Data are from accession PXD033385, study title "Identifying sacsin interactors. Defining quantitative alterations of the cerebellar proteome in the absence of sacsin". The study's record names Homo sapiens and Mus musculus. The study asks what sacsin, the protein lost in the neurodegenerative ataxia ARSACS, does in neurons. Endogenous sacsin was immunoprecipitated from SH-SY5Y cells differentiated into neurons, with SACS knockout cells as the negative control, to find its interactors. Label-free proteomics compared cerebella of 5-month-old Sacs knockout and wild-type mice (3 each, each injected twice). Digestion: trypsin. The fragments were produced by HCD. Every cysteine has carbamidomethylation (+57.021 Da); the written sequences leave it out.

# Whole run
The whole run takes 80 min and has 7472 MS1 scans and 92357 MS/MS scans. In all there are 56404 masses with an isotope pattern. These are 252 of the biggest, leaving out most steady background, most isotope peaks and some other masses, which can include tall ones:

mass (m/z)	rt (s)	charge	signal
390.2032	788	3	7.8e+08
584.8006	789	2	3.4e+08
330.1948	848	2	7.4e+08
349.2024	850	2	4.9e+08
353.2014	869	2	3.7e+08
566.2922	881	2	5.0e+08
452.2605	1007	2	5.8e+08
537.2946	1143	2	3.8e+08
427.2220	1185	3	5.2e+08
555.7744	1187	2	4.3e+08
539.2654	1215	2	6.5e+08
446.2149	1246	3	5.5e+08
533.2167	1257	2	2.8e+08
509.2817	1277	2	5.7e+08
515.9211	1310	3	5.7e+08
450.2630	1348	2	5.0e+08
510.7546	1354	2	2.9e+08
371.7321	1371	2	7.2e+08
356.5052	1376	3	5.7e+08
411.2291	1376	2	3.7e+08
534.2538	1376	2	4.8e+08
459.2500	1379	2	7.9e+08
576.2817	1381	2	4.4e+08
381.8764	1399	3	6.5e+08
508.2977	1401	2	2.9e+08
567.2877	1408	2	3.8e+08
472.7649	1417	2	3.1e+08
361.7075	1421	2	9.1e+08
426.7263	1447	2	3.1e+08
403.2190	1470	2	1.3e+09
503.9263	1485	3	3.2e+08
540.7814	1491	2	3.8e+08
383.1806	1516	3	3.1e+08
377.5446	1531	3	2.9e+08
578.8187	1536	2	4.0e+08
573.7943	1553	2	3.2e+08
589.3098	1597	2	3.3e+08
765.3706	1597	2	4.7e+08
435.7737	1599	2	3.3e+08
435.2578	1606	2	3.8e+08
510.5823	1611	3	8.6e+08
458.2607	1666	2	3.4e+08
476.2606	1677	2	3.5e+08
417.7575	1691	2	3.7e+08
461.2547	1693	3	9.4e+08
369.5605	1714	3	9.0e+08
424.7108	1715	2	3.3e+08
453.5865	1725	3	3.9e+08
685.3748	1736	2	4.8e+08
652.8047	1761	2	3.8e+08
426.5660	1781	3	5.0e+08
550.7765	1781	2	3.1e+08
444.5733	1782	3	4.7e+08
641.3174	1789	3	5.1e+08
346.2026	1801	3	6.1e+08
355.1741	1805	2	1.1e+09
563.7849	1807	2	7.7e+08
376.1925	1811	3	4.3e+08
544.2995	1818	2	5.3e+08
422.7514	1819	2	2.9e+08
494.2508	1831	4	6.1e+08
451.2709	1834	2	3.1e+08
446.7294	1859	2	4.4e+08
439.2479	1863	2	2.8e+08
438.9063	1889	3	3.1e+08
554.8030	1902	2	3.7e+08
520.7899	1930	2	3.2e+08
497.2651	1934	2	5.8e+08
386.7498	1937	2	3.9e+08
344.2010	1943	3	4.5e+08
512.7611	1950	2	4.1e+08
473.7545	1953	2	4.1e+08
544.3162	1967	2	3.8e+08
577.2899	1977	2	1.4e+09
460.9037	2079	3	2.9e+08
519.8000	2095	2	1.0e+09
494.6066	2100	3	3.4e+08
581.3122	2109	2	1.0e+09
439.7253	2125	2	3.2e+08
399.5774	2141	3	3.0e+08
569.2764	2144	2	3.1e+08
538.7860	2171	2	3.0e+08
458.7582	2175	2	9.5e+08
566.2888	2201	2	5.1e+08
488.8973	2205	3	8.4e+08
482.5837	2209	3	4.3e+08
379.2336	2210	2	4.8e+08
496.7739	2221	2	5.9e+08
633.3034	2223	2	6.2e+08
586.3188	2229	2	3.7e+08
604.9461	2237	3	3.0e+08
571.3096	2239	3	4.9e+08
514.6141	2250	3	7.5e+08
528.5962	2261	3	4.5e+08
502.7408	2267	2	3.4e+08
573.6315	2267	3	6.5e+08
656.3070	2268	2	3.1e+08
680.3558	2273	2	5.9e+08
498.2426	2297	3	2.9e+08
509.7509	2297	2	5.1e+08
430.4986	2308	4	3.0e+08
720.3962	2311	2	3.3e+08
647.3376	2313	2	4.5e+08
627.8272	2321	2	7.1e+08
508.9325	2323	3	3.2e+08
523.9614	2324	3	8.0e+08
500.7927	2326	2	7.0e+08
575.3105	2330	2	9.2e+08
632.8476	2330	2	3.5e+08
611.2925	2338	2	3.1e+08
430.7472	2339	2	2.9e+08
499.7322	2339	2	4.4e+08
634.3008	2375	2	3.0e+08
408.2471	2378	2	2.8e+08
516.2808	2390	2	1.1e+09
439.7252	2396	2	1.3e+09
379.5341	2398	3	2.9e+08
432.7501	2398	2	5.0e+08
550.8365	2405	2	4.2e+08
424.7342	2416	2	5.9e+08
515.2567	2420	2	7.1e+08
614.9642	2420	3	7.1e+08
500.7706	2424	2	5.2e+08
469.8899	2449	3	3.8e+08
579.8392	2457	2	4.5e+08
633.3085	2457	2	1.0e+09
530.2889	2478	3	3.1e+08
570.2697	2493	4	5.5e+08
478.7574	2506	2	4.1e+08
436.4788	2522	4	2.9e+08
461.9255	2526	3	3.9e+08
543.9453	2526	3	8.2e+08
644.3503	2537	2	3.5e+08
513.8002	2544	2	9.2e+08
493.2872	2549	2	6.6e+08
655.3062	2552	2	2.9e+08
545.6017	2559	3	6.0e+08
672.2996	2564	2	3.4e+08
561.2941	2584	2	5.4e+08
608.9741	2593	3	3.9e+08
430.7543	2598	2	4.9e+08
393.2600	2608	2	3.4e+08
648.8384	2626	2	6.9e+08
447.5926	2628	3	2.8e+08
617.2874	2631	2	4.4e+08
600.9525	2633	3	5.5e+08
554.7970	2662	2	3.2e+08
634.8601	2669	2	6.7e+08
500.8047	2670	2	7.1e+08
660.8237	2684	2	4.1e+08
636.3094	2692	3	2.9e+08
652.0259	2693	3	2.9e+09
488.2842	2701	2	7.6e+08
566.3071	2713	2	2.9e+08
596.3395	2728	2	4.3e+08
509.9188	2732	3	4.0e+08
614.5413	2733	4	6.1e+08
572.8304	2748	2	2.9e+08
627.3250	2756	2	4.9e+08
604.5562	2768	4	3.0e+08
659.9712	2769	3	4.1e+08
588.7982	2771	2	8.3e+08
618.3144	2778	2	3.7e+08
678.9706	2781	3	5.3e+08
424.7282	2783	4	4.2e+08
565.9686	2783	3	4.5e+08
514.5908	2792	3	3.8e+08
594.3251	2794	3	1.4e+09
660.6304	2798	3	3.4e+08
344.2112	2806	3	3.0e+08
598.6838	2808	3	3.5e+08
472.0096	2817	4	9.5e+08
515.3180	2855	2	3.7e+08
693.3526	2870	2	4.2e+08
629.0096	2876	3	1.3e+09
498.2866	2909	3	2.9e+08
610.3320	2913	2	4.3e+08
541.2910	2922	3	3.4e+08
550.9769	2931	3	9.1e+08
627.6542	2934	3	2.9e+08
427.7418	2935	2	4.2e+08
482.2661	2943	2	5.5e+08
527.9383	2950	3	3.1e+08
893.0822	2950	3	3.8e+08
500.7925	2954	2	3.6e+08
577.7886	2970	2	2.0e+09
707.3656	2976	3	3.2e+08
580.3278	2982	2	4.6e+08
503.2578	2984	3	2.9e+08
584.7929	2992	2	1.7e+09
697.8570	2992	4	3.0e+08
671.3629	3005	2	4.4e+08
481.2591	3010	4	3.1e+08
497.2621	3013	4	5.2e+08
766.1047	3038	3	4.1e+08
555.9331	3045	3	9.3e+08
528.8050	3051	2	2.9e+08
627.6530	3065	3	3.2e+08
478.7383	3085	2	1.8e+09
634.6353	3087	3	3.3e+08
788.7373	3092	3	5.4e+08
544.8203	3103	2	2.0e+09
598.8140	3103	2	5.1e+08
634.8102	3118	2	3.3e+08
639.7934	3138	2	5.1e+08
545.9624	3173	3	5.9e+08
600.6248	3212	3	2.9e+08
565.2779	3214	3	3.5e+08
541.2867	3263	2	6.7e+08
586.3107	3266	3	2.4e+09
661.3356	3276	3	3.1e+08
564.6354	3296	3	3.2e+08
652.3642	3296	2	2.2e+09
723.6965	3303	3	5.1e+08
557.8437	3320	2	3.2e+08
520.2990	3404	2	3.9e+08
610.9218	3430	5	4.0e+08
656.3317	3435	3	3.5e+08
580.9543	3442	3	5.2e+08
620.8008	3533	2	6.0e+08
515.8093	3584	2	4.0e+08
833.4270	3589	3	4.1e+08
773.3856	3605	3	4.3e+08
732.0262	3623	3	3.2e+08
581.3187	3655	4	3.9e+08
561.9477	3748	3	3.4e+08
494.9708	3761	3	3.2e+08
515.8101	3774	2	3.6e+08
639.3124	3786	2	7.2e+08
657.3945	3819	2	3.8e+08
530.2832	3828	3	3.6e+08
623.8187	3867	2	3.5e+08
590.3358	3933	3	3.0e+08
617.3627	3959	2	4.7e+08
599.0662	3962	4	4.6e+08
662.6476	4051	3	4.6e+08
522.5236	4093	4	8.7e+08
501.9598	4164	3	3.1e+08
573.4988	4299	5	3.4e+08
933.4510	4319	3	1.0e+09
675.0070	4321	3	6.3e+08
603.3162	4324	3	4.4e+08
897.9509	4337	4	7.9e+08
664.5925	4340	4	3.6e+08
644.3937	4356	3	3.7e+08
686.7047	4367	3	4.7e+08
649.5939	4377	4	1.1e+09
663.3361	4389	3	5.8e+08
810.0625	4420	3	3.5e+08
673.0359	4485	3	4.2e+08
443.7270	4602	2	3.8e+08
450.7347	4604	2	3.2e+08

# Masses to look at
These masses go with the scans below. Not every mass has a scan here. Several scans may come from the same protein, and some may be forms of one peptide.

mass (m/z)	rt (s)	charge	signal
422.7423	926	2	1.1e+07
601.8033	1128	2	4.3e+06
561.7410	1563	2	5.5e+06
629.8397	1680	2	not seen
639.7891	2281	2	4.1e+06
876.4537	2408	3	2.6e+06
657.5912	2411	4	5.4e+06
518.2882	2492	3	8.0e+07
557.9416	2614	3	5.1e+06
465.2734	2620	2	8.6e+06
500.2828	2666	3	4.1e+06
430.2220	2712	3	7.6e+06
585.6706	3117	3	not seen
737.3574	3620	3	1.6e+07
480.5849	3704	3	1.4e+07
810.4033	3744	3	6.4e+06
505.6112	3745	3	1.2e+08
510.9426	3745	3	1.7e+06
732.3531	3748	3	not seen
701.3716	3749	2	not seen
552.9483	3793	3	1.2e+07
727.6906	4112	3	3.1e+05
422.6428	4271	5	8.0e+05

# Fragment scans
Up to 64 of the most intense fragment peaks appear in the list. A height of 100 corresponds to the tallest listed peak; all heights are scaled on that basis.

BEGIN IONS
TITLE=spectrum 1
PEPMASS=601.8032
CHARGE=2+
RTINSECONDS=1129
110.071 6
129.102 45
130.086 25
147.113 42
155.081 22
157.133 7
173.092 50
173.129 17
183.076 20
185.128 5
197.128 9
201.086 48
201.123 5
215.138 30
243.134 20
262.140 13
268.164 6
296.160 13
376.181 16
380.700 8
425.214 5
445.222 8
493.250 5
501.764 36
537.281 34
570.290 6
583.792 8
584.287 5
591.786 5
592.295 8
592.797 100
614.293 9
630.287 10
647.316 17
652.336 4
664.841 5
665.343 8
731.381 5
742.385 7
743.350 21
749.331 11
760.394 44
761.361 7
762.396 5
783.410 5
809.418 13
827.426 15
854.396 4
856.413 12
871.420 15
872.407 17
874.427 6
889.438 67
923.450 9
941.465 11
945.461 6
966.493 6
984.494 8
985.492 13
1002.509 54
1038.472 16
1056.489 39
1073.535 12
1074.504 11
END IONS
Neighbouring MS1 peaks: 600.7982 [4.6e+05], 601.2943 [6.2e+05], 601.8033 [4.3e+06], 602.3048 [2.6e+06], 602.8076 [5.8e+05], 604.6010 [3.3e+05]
What each peak is:
592.797: prec-H2O(2+)
889.438: y(7)
1002.509: y(8)
173.092: a(2)
201.086: b(2)
129.102: y(1)-H2O
760.394: y(6)
147.113: y(1)
1056.489: b(9)
501.764: y(8)(2+)
537.281: y(9)(2+)
215.138: internal-LE-CO
130.086: y(1)-NH3
183.076: b(2)-H2O
243.134: internal-LE
872.407: y(7)-NH3
647.316: y(5)
376.181: y(3)
1038.472: b(9)-H2O
827.426: b(7)
871.420: y(7)-H2O
262.140: y(2)
296.160: b(3)-H2O
985.492: y(8)-NH3
809.418: b(7)-H2O
941.465: b(8)
630.287: y(5)-NH3
923.450: b(8)-H2O
445.222: y(7)(2+)
380.700: y(6)(2+)
157.133: internal-AL-CO
742.385: y(6)-H2O
493.250: y(8)-NH3(2+)
185.128: internal-AL
Best match: EALELRDNDK
Confidence: 0.99
Alternatives: nothing close

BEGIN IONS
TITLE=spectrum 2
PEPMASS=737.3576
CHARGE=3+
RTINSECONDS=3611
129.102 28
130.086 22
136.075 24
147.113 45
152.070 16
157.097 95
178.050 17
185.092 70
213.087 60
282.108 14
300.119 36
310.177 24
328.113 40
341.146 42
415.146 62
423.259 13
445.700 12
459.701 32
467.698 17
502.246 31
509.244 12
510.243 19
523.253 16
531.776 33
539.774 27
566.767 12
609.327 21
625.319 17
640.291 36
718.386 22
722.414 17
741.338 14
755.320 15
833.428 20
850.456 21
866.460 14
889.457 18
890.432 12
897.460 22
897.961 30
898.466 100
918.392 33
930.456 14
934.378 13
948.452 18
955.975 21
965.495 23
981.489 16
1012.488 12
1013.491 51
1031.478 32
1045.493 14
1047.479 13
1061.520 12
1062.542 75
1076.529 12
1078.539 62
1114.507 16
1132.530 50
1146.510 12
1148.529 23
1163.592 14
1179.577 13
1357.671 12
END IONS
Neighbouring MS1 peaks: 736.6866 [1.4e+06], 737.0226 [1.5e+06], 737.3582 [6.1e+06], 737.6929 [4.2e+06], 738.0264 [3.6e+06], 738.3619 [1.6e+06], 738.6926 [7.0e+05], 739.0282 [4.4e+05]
What each peak is:
898.466: y(15)(2+)
157.097: a(2)
185.092: b(2)
415.146: b(4)
1078.539: y(9)
213.087: internal-PD
1013.491: y(17)(2+)
1132.530: b(10)
147.113: y(1)
328.113: internal-PDD
300.119: b(3)
918.392: b(8)
1031.478: b(9)
459.701: b(8)(2+)
129.102: y(1)-H2O
539.774: y(9)(2+)
136.075: Imm-Y
310.177: y(2)
965.495: y(8)
130.086: y(1)-NH3
718.386: internal-PSRYIT
609.327: y(5)
955.975: y(16)(2+)
889.457: y(15)-H2O(2+)
722.414: y(6)
1114.507: b(10)-H2O
282.108: b(3)-H2O
423.259: y(3)
1179.577: y(10)
1061.520: y(9)-NH3
566.767: b(10)(2+)
Best match: SPDDPSRYITP(+15.99)DQLADLYK
Confidence: 0.70
Alternatives: anything else, 0.30

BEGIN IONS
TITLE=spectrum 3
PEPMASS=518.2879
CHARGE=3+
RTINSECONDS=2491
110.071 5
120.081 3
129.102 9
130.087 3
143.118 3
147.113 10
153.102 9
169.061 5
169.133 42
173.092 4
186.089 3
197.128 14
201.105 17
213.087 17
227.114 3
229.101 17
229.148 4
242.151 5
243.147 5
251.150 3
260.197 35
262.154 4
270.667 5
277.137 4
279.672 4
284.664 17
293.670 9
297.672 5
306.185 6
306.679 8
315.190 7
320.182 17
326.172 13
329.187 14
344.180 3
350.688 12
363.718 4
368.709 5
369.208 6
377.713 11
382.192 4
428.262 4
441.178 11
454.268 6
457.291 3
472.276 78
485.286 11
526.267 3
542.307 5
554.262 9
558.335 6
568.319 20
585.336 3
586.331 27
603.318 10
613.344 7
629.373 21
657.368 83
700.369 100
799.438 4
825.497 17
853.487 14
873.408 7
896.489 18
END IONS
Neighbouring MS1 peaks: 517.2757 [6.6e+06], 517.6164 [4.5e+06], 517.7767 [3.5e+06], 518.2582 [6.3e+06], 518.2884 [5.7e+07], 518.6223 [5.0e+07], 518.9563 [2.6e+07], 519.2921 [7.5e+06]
What each peak is:
700.369: y(6)
657.368: b(6)
472.276: y(4)
169.133: internal-PV-CO
260.197: y(2)
586.331: b(5)
629.373: a(6)
568.319: b(5)-H2O
896.489: y(8)
320.182: b(6)-H2O(2+)
213.087: internal-PD
229.101: internal-PM
825.497: a(8)
201.105: internal-PM-CO
284.664: b(5)-H2O(2+)
197.128: internal-PV
329.187: b(6)(2+)
853.487: b(8)
326.172: internal-PDL
350.688: y(6)(2+)
441.178: internal-PMPD
377.713: b(7)(2+)
485.286: b(4)
603.318: y(5)
147.113: y(1)
293.670: b(5)(2+)
129.102: y(1)-H2O
554.262: internal-PMPDL
558.335: a(5)
454.268: y(4)-H2O
368.709: b(7)-H2O(2+)
243.147: b(4)(2+)
242.151: internal-LQ
799.438: y(7)
173.092: internal-TA
227.114: b(2)-NH3
130.087: y(1)-NH3
457.291: a(4)
Best match: SRLQTAPVPMPDLK
Confidence: 0.99
Alternatives: nothing close

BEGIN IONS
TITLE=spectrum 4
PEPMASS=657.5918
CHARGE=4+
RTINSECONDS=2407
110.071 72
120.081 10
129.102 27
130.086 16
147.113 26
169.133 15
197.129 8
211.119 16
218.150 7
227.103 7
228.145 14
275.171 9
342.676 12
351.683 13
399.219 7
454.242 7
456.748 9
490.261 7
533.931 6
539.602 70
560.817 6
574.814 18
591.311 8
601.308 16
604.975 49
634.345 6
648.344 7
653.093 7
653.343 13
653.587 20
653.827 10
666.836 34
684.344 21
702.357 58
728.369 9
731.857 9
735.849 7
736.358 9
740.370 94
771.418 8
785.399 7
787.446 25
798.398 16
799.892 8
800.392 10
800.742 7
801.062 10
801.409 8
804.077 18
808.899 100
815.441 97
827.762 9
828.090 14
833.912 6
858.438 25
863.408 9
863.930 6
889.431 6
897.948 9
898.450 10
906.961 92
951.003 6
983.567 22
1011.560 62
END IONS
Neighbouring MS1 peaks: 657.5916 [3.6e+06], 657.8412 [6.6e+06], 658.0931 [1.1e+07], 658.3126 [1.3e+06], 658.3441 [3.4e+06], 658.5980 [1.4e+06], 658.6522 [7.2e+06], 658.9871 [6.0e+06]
What each peak is:
808.899: y(14)(2+)
815.441: b(7)
740.370: y(13)(2+)
906.961: y(16)(2+)
110.071: Imm-H
539.602: y(14)(3+)
1011.560: b(9)
702.357: b(6)
604.975: y(16)(3+)
666.836: y(12)(2+)
129.102: y(1)-H2O
147.113: y(1)
858.438: y(15)(2+)
787.446: a(7)
983.567: a(9)
684.344: b(6)-H2O
804.077: b(21)(3+)
574.814: b(10)(2+)
211.119: b(2)-NH3
601.308: b(5)
130.086: y(1)-NH3
169.133: internal-PV-CO
228.145: b(2)
653.343: prec-H2O(4+)+i
351.683: b(6)(2+)
342.676: b(6)-H2O(2+)
898.450: y(16)-NH3(2+)
800.392: y(14)-NH3(2+)
120.081: Imm-F
728.369: y(7)
275.171: y(3)
456.748: b(8)(2+)
731.857: y(13)-NH3(2+)
897.948: y(16)-H2O(2+)
799.892: y(14)-H2O(2+)
197.129: internal-PV
591.311: y(6)
218.150: y(2)
399.219: b(7)-H2O(2+)
653.093: prec-H2O(4+)
800.742: y(21)(3+)
490.261: y(5)
648.344: b(11)(2+)
454.242: b(4)
227.103: internal-PE
Best match: ARPEFTLPVHFYGRVEHTSQGAK
Confidence: 0.99
Alternatives: nothing close

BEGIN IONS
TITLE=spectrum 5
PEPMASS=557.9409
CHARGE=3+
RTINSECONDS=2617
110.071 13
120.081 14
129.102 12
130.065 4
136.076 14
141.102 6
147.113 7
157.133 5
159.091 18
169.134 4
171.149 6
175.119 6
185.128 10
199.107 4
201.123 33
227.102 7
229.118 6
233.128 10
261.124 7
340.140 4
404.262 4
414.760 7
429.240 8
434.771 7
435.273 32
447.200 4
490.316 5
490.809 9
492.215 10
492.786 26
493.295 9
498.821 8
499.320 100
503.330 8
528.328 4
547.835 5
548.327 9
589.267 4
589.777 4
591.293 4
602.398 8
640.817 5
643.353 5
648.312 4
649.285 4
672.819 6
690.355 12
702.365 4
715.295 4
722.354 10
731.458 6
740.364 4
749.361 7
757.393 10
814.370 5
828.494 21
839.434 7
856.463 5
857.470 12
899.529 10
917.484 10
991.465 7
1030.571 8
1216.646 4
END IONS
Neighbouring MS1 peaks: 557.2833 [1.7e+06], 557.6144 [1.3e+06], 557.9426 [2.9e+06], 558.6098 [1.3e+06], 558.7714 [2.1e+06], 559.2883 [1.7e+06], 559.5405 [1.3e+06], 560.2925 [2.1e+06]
What each peak is:
201.123: a(2)
120.081: Imm-F
110.071: Imm-H
690.355: y(11)-CH4SO(2+)
129.102: y(1)-H2O
722.354: y(11)(2+)
839.434: y(6)
147.113: y(1)
672.819: y(10)(2+)
229.118: b(2)
640.817: y(10)-CH4SO(2+)
702.365: y(5)
589.267: b(5)
Best match: DIVNM(+15.99)LMHHDRFK
Confidence: 0.85
Alternatives: DIVNMLM(+15.99)HHDRFK, 0.15
Probably mixed in: HWPFM(+15.99)VVNDAGRPK, 3+, precursor 557.28. Ions: y(5) 528.328, y(6) 643.353, y(7) 757.393, b(6) 814.370, y(8) 856.463

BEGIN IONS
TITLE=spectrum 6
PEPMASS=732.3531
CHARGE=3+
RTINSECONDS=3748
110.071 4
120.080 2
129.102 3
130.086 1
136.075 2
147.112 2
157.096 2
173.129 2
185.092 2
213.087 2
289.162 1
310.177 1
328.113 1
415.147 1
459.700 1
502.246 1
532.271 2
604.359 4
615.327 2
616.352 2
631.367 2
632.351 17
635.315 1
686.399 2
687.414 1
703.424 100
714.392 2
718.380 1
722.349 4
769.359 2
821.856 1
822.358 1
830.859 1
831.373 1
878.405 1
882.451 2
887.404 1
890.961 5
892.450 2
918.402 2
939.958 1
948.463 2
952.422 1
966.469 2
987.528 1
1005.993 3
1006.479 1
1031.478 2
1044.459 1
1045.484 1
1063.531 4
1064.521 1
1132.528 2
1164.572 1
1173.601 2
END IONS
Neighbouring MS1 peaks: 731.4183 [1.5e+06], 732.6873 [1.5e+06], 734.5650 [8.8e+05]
What each peak is:
890.961: y(15)(2+)
1063.531: y(9)
129.102: y(1)-H2O
1005.993: y(17)(2+)
532.271: y(9)(2+)
147.112: y(1)
136.075: Imm-Y
157.096: a(2)
185.092: b(2)
882.451: y(15)-NH3(2+)
966.469: y(8)
948.463: y(16)(2+)
1031.478: b(9)
918.402: b(8)
1132.528: b(10)
878.405: b(16)-NH3(2+)
415.147: b(4)
939.958: y(16)-NH3(2+)
310.177: y(2)
1164.572: y(10)
130.086: y(1)-NH3
459.700: b(8)(2+)
Best match: SPDDPSRYITPDQ(+0.98)LADLYK
Confidence: 0.90
Alternatives: nothing close

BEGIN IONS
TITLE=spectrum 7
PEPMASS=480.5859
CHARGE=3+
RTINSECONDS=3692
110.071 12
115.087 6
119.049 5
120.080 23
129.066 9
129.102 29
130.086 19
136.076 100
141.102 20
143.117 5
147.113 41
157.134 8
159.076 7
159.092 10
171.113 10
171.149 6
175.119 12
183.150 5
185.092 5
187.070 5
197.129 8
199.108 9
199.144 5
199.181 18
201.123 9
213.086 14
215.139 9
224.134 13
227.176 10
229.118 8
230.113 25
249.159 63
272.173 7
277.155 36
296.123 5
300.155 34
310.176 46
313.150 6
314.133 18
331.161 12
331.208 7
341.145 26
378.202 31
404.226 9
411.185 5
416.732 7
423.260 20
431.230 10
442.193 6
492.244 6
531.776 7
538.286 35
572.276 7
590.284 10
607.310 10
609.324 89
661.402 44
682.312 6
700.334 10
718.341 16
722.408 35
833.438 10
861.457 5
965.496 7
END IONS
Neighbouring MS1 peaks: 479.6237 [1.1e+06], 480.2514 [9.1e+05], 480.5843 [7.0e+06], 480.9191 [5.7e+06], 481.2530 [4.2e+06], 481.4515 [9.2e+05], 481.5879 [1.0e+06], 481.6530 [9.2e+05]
What each peak is:
136.076: Imm-Y
609.324: y(5)
249.159: a(2)
310.176: y(2)
147.113: y(1)
277.155: b(2)
538.286: y(4)
722.408: y(6)
300.155: internal-LAD
378.202: b(3)
129.102: y(1)-H2O
341.145: internal-PDQ
423.260: y(3)
130.086: y(1)-NH3
314.133: internal-TPD
718.341: b(6)
213.086: internal-PD
833.438: y(7)-NH3
590.284: b(5)
171.113: internal-TP-CO
700.334: b(6)-H2O
215.139: internal-IT
199.108: internal-TP
201.123: internal-DL-CO
229.118: internal-DL
197.129: internal-IT-H2O
965.496: y(8)
531.776: y(9)(2+)
572.276: b(5)-H2O
416.732: y(7)-H2O(2+)
159.076: internal-AD-CO
442.193: internal-TPDQ
296.123: internal-TPD-H2O
185.092: internal-PD-CO
187.070: internal-AD
Best match: YITPDQLADLYK
Confidence: 0.99
Alternatives: nothing close

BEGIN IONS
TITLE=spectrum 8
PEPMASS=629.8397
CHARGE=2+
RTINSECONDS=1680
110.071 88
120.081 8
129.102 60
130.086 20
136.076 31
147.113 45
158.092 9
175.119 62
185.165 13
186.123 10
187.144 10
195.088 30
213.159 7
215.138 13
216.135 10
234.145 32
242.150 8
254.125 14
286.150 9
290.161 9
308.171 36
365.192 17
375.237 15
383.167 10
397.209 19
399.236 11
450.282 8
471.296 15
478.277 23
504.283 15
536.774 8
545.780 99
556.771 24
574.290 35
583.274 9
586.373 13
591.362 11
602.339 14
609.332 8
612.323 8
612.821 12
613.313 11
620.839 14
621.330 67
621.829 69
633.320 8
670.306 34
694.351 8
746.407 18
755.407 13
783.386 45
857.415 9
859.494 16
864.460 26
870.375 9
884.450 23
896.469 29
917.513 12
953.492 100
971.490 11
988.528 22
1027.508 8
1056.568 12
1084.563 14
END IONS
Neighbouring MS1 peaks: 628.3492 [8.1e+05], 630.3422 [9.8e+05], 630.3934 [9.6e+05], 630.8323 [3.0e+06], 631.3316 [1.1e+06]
What each peak is:
621.829: prec-NH3(2+)+i
621.330: prec-NH3(2+)
175.119: y(1)
884.450: b(7)
988.528: y(8)
746.407: y(6)
365.192: y(6)-NH3(2+)
859.494: y(7)
375.237: y(3)
504.283: y(4)
620.839: prec-H2O(2+)
1084.563: b(9)
254.125: b(2)-NH3
755.407: b(6)
1056.568: a(9)
971.490: b(8)
399.236: internal-REI
383.167: b(3)-NH3
158.092: y(1)-NH3
609.332: b(5)-NH3
633.320: y(5)
Best match: NREILEESLR
Confidence: 0.99
Alternatives: nothing close

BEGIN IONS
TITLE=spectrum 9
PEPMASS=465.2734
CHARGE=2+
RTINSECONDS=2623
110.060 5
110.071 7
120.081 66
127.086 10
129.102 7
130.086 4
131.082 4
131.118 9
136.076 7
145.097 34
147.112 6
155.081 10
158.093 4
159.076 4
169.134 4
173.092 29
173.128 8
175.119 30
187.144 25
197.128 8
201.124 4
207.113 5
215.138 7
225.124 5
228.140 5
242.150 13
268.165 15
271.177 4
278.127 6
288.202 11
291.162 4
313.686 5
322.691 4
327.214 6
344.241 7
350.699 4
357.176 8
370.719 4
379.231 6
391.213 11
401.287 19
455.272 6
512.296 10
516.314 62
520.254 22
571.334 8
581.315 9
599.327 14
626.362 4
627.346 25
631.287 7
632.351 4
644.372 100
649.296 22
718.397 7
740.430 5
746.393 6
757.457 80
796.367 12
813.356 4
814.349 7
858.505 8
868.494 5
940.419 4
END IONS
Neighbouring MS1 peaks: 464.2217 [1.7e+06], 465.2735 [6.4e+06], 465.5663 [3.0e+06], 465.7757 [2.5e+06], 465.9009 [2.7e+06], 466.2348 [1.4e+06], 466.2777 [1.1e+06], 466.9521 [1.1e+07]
What each peak is:
644.372: y(5)
757.457: y(6)
516.314: y(4)
145.097: a(2)
175.119: y(1)
173.092: b(2)
627.346: y(5)-NH3
187.144: internal-TL-CO
401.287: y(3)
268.165: b(3)-H2O
242.150: internal-LQ
288.202: y(2)
155.081: b(2)-H2O
197.128: internal-TL-H2O
357.176: internal-LQD
858.505: y(7)
215.138: internal-TL
379.231: y(6)(2+)
313.686: y(5)-H2O(2+)
740.430: y(6)-NH3
626.362: y(5)-H2O
322.691: y(5)(2+)
158.093: y(1)-NH3
271.177: y(2)-NH3
370.719: y(6)-NH3(2+)
Best match: ATLQDIIR
Confidence: 0.99
Alternatives: nothing close

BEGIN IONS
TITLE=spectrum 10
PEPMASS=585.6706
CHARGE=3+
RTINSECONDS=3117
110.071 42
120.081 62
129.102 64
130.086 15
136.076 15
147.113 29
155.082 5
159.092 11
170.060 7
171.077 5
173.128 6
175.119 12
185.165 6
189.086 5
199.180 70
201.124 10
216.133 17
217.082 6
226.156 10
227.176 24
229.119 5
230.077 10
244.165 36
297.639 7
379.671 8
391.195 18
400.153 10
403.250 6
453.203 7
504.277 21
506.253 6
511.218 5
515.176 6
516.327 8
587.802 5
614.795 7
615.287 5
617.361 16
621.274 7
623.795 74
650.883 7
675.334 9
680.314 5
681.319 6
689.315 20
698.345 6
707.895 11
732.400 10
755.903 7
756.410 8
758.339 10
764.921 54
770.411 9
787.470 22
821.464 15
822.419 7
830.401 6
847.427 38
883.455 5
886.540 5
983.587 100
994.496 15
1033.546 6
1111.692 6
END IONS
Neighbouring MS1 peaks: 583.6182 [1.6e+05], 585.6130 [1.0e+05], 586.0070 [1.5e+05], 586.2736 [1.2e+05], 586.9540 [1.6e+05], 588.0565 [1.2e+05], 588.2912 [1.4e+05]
What each peak is:
983.587: y(9)
199.180: a(2)
764.921: y(14)(2+)
227.176: b(2)
787.470: y(7)
504.277: y(4)
391.195: y(3)
617.361: y(5)
821.464: y(15)(2+)
175.119: y(1)
707.895: y(13)(2+)
756.410: y(14)-NH3(2+)
1111.692: y(10)
886.540: y(8)
Best match: LLNDTSKPVGLLLSER
Confidence: 0.99
Alternatives: nothing close

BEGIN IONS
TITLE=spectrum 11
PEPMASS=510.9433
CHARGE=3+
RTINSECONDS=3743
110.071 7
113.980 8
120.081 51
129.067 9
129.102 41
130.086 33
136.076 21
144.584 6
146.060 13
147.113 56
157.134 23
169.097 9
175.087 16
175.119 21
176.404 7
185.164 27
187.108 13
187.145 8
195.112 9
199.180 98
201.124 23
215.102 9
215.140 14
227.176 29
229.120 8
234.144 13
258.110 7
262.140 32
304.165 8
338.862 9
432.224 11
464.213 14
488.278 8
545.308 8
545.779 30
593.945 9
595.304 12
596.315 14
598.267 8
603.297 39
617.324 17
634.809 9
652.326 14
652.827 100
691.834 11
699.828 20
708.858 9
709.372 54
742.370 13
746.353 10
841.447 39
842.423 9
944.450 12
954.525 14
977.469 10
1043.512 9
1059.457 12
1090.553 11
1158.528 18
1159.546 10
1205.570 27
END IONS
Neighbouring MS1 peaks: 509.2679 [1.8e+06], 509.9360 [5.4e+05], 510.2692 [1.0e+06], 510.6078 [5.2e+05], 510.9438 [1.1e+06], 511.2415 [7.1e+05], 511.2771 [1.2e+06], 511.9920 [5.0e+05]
What each peak is:
652.827: y(10)(2+)
199.180: a(2)
147.113: y(1)
709.372: y(11)(2+)
129.102: y(1)-H2O
603.297: y(9)(2+)
130.086: y(1)-NH3
262.140: y(2)
545.779: y(8)(2+)
227.176: b(2)
1205.570: y(9)
201.124: internal-DL-CO
464.213: y(3)
187.108: internal-VD-CO
1090.553: y(8)
977.469: y(7)
215.102: internal-VD
229.120: internal-DL
Best match: ILVDLERLDW(+15.99)DK
Confidence: 0.90
Alternatives: nothing close

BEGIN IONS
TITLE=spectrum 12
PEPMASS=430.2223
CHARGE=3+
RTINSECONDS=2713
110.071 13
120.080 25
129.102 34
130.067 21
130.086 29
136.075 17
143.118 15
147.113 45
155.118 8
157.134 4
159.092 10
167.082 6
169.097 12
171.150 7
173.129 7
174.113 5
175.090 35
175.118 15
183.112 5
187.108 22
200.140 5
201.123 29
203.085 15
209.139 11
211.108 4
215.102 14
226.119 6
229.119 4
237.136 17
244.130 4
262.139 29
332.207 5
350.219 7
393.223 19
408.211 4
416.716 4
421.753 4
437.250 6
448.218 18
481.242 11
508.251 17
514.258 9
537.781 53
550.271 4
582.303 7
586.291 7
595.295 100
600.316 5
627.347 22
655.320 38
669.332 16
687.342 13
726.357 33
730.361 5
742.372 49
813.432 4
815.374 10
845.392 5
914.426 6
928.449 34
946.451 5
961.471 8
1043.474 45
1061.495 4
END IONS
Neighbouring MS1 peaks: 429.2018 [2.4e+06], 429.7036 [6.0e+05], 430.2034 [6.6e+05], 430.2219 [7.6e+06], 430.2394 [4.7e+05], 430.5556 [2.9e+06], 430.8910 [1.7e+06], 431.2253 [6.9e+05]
What each peak is:
595.295: y(9)(2+)
537.781: y(8)(2+)
147.113: y(1)
129.102: y(1)-H2O
130.086: y(1)-NH3
262.139: y(2)
187.108: a(2)
448.218: y(3)
215.102: b(2)
481.242: y(7)(2+)
159.092: Imm-W
514.258: b(8)(2+)
961.471: y(7)
586.291: y(9)-H2O(2+)
244.130: y(2)-H2O
416.716: y(6)(2+)
Best match: VDLERLDWDK
Confidence: 0.99
Alternatives: nothing close

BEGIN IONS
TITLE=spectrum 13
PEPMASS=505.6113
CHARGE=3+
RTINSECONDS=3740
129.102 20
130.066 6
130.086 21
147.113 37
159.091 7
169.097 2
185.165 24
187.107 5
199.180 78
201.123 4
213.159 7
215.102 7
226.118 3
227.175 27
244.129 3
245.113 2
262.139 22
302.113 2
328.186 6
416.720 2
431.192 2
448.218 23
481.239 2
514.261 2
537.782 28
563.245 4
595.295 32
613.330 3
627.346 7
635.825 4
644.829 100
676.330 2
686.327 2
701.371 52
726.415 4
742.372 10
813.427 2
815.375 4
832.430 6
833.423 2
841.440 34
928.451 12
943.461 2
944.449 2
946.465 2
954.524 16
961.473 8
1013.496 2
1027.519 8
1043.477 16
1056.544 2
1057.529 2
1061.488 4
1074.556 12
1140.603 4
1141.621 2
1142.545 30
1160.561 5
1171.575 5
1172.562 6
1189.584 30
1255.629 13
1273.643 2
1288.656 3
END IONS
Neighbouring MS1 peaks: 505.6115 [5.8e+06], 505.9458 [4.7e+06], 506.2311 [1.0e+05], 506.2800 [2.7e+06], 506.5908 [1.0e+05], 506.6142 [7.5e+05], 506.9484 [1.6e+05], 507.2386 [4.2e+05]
Against scan 11, the neutral mass is about 16.00 Da lighter. Recurring here: scan 11's b(2), y(1) and y(2). Moved by the same mass, divided by the ion's charge: that scan's y(3) to 448.218, y(7) to 961.473, y(8) to 1074.556, y(8)(2+) to 537.782, y(9) to 1189.584.
What each peak is:
644.829: y(10)(2+)
199.180: a(2)
701.371: y(11)(2+)
147.113: y(1)
595.295: y(9)(2+)
1189.584: y(9)
537.782: y(8)(2+)
227.175: b(2)
185.165: internal-LV-CO
448.218: y(3)
262.139: y(2)
130.086: y(1)-NH3
129.102: y(1)-H2O
1074.556: y(8)
961.473: y(7)
627.346: b(10)(2+)
215.102: internal-VD
159.091: Imm-W
213.159: internal-LV
328.186: internal-LVD
832.430: y(6)
1172.562: y(9)-NH3
187.107: internal-VD-CO
1171.575: y(9)-H2O
635.825: y(10)-H2O(2+)
563.245: y(4)
1288.656: y(10)
244.129: y(2)-H2O
676.330: y(5)
944.449: y(7)-NH3
514.261: internal-DLER
431.192: y(3)-NH3
943.461: y(7)-H2O
1056.544: y(8)-H2O
1057.529: y(8)-NH3
481.239: y(7)(2+)
302.113: internal-DW
416.720: y(6)(2+)
245.113: y(2)-NH3
Best match: ILVDLERLDWDK
Confidence: 0.99
Alternatives: nothing close

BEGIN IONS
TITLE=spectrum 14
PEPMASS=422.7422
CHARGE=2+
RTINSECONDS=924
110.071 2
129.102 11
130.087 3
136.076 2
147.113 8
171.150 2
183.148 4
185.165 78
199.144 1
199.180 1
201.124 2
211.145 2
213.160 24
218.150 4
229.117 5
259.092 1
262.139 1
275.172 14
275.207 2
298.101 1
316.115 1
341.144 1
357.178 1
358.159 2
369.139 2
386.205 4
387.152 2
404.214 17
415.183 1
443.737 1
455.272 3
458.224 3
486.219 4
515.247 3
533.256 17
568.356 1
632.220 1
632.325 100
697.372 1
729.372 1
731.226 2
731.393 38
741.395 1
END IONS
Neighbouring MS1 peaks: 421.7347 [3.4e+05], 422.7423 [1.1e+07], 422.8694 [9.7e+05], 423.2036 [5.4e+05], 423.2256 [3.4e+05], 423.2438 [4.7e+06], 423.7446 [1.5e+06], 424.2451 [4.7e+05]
What each peak is:
632.325: y(6)
185.165: a(2)
731.393: y(7)
213.160: b(2)
404.214: y(4)
533.256: y(5)
275.172: y(3)
129.102: y(1)-H2O
147.113: y(1)
229.117: internal-VE
386.205: y(4)-H2O
218.150: y(2)
515.247: y(5)-H2O
130.087: y(1)-NH3
201.124: y(2)-NH3
387.152: internal-EEGA
171.150: internal-VV-CO
358.159: internal-VEE
298.101: internal-EEG-H2O
415.183: internal-VEEG
259.092: internal-EE
316.115: internal-EEG
199.144: internal-VV
Best match: IVVEEGAK
Confidence: 0.99
Alternatives: nothing close

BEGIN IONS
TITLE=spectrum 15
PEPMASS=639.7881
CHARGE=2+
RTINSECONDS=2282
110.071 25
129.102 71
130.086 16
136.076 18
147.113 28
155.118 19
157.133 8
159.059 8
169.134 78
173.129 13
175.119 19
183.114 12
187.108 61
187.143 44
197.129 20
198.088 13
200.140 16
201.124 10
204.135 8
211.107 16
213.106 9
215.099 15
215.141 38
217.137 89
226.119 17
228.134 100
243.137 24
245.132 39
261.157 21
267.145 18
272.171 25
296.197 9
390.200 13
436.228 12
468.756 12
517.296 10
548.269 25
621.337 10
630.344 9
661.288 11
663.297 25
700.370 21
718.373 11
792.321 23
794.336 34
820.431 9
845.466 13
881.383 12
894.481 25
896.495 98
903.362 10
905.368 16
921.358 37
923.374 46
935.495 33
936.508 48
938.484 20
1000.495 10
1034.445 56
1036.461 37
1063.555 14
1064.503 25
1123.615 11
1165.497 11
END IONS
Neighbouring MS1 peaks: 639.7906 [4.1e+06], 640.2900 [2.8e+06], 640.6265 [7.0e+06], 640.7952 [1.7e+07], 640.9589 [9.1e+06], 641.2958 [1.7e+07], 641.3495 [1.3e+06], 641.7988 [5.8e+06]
What each peak is: no ion series assigned
Best match: unassigned

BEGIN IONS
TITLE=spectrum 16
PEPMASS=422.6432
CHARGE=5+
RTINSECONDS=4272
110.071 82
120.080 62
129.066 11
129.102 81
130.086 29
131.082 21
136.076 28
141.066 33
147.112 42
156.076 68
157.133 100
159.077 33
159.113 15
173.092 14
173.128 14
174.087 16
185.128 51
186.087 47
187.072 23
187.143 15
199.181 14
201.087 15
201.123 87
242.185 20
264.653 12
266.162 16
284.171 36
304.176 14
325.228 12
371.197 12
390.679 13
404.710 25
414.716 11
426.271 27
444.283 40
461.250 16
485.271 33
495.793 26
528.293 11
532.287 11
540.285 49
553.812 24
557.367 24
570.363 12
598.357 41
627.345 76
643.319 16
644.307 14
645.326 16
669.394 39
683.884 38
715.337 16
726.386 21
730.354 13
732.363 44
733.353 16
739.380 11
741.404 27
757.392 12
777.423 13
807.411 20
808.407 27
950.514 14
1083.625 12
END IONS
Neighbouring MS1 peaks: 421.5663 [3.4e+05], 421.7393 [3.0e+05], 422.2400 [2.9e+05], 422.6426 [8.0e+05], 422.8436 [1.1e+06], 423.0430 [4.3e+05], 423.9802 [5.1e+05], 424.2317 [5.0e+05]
What each peak is:
110.071: Imm-H
129.102: y(1)-H2O
627.345: y(10)(2+)
120.080: Imm-F
147.112: y(1)
444.283: b(4)
683.884: y(11)(2+)
284.171: y(2)
130.086: y(1)-NH3
426.271: b(4)-H2O
741.404: y(12)(2+)
553.812: y(9)(2+)
557.367: b(5)
242.185: b(2)
266.162: y(2)-H2O
643.319: y(5)
950.514: y(8)
264.653: y(4)(2+)
325.228: b(3)-H2O
739.380: y(6)-NH3
532.287: internal-DLFR
528.293: y(4)
Best match: KLTTLADLFRPPIDLMHK
Confidence: 0.99
Alternatives: nothing close

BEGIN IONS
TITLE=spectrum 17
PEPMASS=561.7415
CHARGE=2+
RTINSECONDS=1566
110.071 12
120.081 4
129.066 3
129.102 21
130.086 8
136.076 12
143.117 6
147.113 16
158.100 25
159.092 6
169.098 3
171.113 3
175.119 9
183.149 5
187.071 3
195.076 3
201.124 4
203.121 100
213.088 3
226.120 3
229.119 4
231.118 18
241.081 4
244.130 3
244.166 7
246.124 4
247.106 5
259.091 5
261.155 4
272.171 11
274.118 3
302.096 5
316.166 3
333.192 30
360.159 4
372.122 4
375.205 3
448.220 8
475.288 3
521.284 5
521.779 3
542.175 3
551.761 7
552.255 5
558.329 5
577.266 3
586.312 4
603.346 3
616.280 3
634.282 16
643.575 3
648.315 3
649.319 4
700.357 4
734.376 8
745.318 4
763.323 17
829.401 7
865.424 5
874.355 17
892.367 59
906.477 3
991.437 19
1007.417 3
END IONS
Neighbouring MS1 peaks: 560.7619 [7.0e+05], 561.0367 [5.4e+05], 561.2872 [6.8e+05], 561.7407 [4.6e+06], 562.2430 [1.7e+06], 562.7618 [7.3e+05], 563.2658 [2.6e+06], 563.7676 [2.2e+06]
What each peak is:
203.121: a(2)
892.367: y(7)
333.192: y(2)
129.102: y(1)-H2O
991.437: y(8)
231.118: b(2)
874.355: y(7)-H2O
763.323: y(6)
634.282: y(5)
147.113: y(1)
130.086: y(1)-NH3
448.220: y(3)
159.092: Imm-W
259.091: internal-EE
302.096: internal-GED
241.081: internal-EE-H2O
745.318: y(6)-H2O
360.159: b(3)
201.124: internal-VE-CO
229.119: internal-VE
187.071: internal-EG
316.166: y(2)-NH3
577.266: y(4)
Best match: MVEEGEDWK
Confidence: 0.99
Alternatives: nothing close

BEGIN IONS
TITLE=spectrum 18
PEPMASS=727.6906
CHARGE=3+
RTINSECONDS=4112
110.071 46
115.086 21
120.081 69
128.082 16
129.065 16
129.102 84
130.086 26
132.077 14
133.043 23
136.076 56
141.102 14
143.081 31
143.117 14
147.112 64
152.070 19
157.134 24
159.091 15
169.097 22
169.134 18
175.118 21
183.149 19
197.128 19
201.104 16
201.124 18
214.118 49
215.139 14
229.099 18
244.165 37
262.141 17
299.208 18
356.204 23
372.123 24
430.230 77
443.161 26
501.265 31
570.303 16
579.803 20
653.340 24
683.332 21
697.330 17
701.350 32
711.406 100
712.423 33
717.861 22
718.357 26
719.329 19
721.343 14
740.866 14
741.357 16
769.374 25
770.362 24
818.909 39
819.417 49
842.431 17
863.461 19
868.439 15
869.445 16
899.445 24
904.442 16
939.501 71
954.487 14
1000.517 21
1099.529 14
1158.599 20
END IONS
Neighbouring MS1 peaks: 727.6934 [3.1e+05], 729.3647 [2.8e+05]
What each peak is:
711.406: y(7)
129.102: y(1)-H2O
430.230: y(4)
939.501: y(9)
147.112: y(1)
214.118: b(3)
701.350: b(7)
143.081: b(2)
501.265: y(5)
130.086: y(1)-NH3
356.204: y(7)(2+)
133.043: Imm-C(cam)
683.332: b(7)-H2O
115.086: a(2)
262.141: y(2)
842.431: y(8)
570.303: b(6)
159.091: Imm-W
1099.529: y(10)
740.866: y(14)(2+)
Best match: AAAIGWMPVANCPMPLAPADK
Confidence: 0.99
Alternatives: nothing close

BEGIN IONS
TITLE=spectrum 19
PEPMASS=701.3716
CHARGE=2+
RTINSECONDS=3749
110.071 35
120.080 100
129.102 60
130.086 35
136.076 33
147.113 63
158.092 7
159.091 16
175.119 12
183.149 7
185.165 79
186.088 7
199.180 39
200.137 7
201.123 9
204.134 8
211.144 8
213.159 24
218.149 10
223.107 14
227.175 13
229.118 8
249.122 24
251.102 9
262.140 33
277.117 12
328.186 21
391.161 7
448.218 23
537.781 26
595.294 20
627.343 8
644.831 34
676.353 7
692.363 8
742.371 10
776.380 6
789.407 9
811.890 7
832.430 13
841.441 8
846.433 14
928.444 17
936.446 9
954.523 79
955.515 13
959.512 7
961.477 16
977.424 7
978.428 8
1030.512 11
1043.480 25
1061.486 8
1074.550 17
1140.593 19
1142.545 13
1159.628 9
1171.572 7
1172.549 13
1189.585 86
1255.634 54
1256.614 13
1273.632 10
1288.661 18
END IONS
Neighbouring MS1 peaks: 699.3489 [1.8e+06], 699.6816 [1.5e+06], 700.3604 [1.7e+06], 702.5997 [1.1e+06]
Against scan 13, this peptide measures about 113.08 Da lighter. Shared peaks include scan 13's y(6), y(7), y(8), y(8)(2+), y(9), y(9)(2+), y(10) and y(10)(2+).
What each peak is:
1189.585: y(9)
185.165: a(2)
954.523: b(8)
147.113: y(1)
129.102: y(1)-H2O
1255.634: b(10)
130.086: y(1)-NH3
644.831: y(10)(2+)
262.140: y(2)
537.781: y(8)(2+)
213.159: b(2)
448.218: y(3)
328.186: b(3)
595.294: y(9)(2+)
1140.593: b(9)
1288.661: y(10)
1074.550: y(8)
159.091: Imm-W
961.477: y(7)
1172.549: y(9)-NH3
832.430: y(6)
201.123: internal-DL-CO
692.363: prec-H2O(2+)
229.118: internal-DL
1171.572: y(9)-H2O
Best match: LVDLERLDWDK
Confidence: 0.99
Alternatives: nothing close

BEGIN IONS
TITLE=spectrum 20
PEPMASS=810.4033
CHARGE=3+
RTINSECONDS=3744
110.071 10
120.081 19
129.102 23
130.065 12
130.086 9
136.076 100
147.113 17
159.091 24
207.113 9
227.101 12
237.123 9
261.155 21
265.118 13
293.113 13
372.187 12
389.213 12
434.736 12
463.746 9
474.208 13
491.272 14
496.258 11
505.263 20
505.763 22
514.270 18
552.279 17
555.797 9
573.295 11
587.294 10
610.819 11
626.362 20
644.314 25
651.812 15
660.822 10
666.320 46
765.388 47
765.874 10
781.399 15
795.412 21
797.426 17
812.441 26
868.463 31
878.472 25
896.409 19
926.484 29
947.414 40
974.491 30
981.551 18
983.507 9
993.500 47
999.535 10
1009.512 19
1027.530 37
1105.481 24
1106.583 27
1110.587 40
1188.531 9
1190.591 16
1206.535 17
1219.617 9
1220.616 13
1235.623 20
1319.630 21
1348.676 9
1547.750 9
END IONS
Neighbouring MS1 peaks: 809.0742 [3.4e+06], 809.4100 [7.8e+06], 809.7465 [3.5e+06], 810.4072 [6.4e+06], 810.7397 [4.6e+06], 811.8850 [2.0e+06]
What each peak is:
947.414: y(8)
1110.587: b(10)
868.463: b(8)
1105.481: y(10)
129.102: y(1)-H2O
1319.630: y(12)
981.551: b(9)
147.113: y(1)
1206.535: y(11)
797.426: b(7)
491.272: b(9)(2+)
474.208: y(8)(2+)
434.736: b(8)(2+)
130.086: y(1)-NH3
1188.531: y(11)-H2O
555.797: b(10)(2+)
Best match: RNGLLNEALELTGTPEEEQMGK
Confidence: 0.90
Alternatives: nothing close

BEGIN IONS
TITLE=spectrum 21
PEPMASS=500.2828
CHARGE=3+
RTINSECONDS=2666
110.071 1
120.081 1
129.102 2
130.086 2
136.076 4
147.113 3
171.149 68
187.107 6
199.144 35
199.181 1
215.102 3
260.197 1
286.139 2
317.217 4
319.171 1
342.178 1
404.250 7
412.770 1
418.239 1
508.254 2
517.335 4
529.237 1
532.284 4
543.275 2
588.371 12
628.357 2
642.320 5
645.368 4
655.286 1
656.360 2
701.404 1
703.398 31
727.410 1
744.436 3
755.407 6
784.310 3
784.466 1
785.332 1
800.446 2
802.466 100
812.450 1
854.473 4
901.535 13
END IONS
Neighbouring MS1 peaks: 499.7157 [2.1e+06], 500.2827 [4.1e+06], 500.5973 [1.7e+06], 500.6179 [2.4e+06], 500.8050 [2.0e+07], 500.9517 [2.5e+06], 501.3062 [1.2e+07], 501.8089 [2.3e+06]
What each peak is:
755.407: b(6)
642.320: b(5)
532.284: y(5)
645.368: y(6)
854.473: b(7)
744.436: y(7)
319.171: y(3)
727.410: y(7)-NH3
418.239: y(4)
529.237: b(4)
Best match: RQDELIVLNVSGR
Confidence: 0.90
Alternatives: nothing close
Probably mixed in: VVVDALSGLK, 2+, precursor 500.80. Ions: y(1) 147.113, b(2) 199.144, y(2) 260.197, y(3) 317.217, y(4) 404.250, y(5) 517.335, y(6) 588.371, y(7) 703.398, y(8) 802.466, y(9) 901.535

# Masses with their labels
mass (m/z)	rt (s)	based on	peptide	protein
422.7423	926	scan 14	IVVEEGAK	Pdhx
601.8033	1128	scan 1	EALELRDNDK	Eno1
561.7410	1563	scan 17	MVEEGEDWK	Pdhx
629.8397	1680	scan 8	NREILEESLR	Pdcd6ip
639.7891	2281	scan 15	unknown	-
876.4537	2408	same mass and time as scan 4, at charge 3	ARPEFTLPVHFYGRVEHTSQGAK	Pygm
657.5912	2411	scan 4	ARPEFTLPVHFYGRVEHTSQGAK	Pygm
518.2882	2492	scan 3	SRLQTAPVPMPDLK	Mapt
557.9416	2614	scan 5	DIVNM(+15.99)LMHHDRFK (site uncertain)	Pygm (or a close relative)
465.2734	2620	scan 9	ATLQDIIR	Pygm (or a close relative)
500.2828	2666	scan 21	RQDELIVLNVSGR	Kcnd3
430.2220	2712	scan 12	VDLERLDWDK	Pygm
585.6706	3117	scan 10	LLNDTSKPVGLLLSER	Bccip
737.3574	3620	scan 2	SPDDPSRYITP(+15.99)DQLADLYK (uncertain)	Eno1, if the peptide is right
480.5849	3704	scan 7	YITPDQLADLYK	Eno1
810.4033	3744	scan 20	RNGLLNEALELTGTPEEEQMGK	Kcnd3
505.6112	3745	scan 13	ILVDLERLDWDK	Pygm
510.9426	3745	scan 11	ILVDLERLDW(+15.99)DK	Pygm
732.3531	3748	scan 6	SPDDPSRYITPDQ(+0.98)LADLYK	Eno1
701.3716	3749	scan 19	LVDLERLDWDK	Pygm
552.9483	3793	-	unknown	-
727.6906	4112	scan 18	AAAIGWMPVANCPMPLAPADK	Kcnd3
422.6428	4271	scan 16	KLTTLADLFRPPIDLMHK	Ubxn7

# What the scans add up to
- Scans 1, 6 and 7: 3 peptides of Alpha-enolase (Eno1, P17182). These scans cover residues 45-54 and 263-281 of its 434 residues. Scan 2 may belong here too.
- Scans 4, 5, 9, 11, 12, 13 and 19: 6 peptides of Glycogen phosphorylase, muscle form (Pygm, Q9WUB3). These scans cover residues 193-215, 303-310, 353-364 and 761-773 of its 842 residues. 2 of the peptides could also come from a close relative.
- Scans 14 and 17: 2 peptides of Pyruvate dehydrogenase protein X component, mitochondrial (Pdhx, Q8BKZ9). These scans cover residues 113-120 and 131-139 of its 501 residues.
- Scans 18, 20 and 21: 3 peptides of A-type voltage-gated potassium channel KCND3 (Kcnd3, Q9Z0V1). These scans cover residues 14-34, 37-49 and 446-467 of its 655 residues.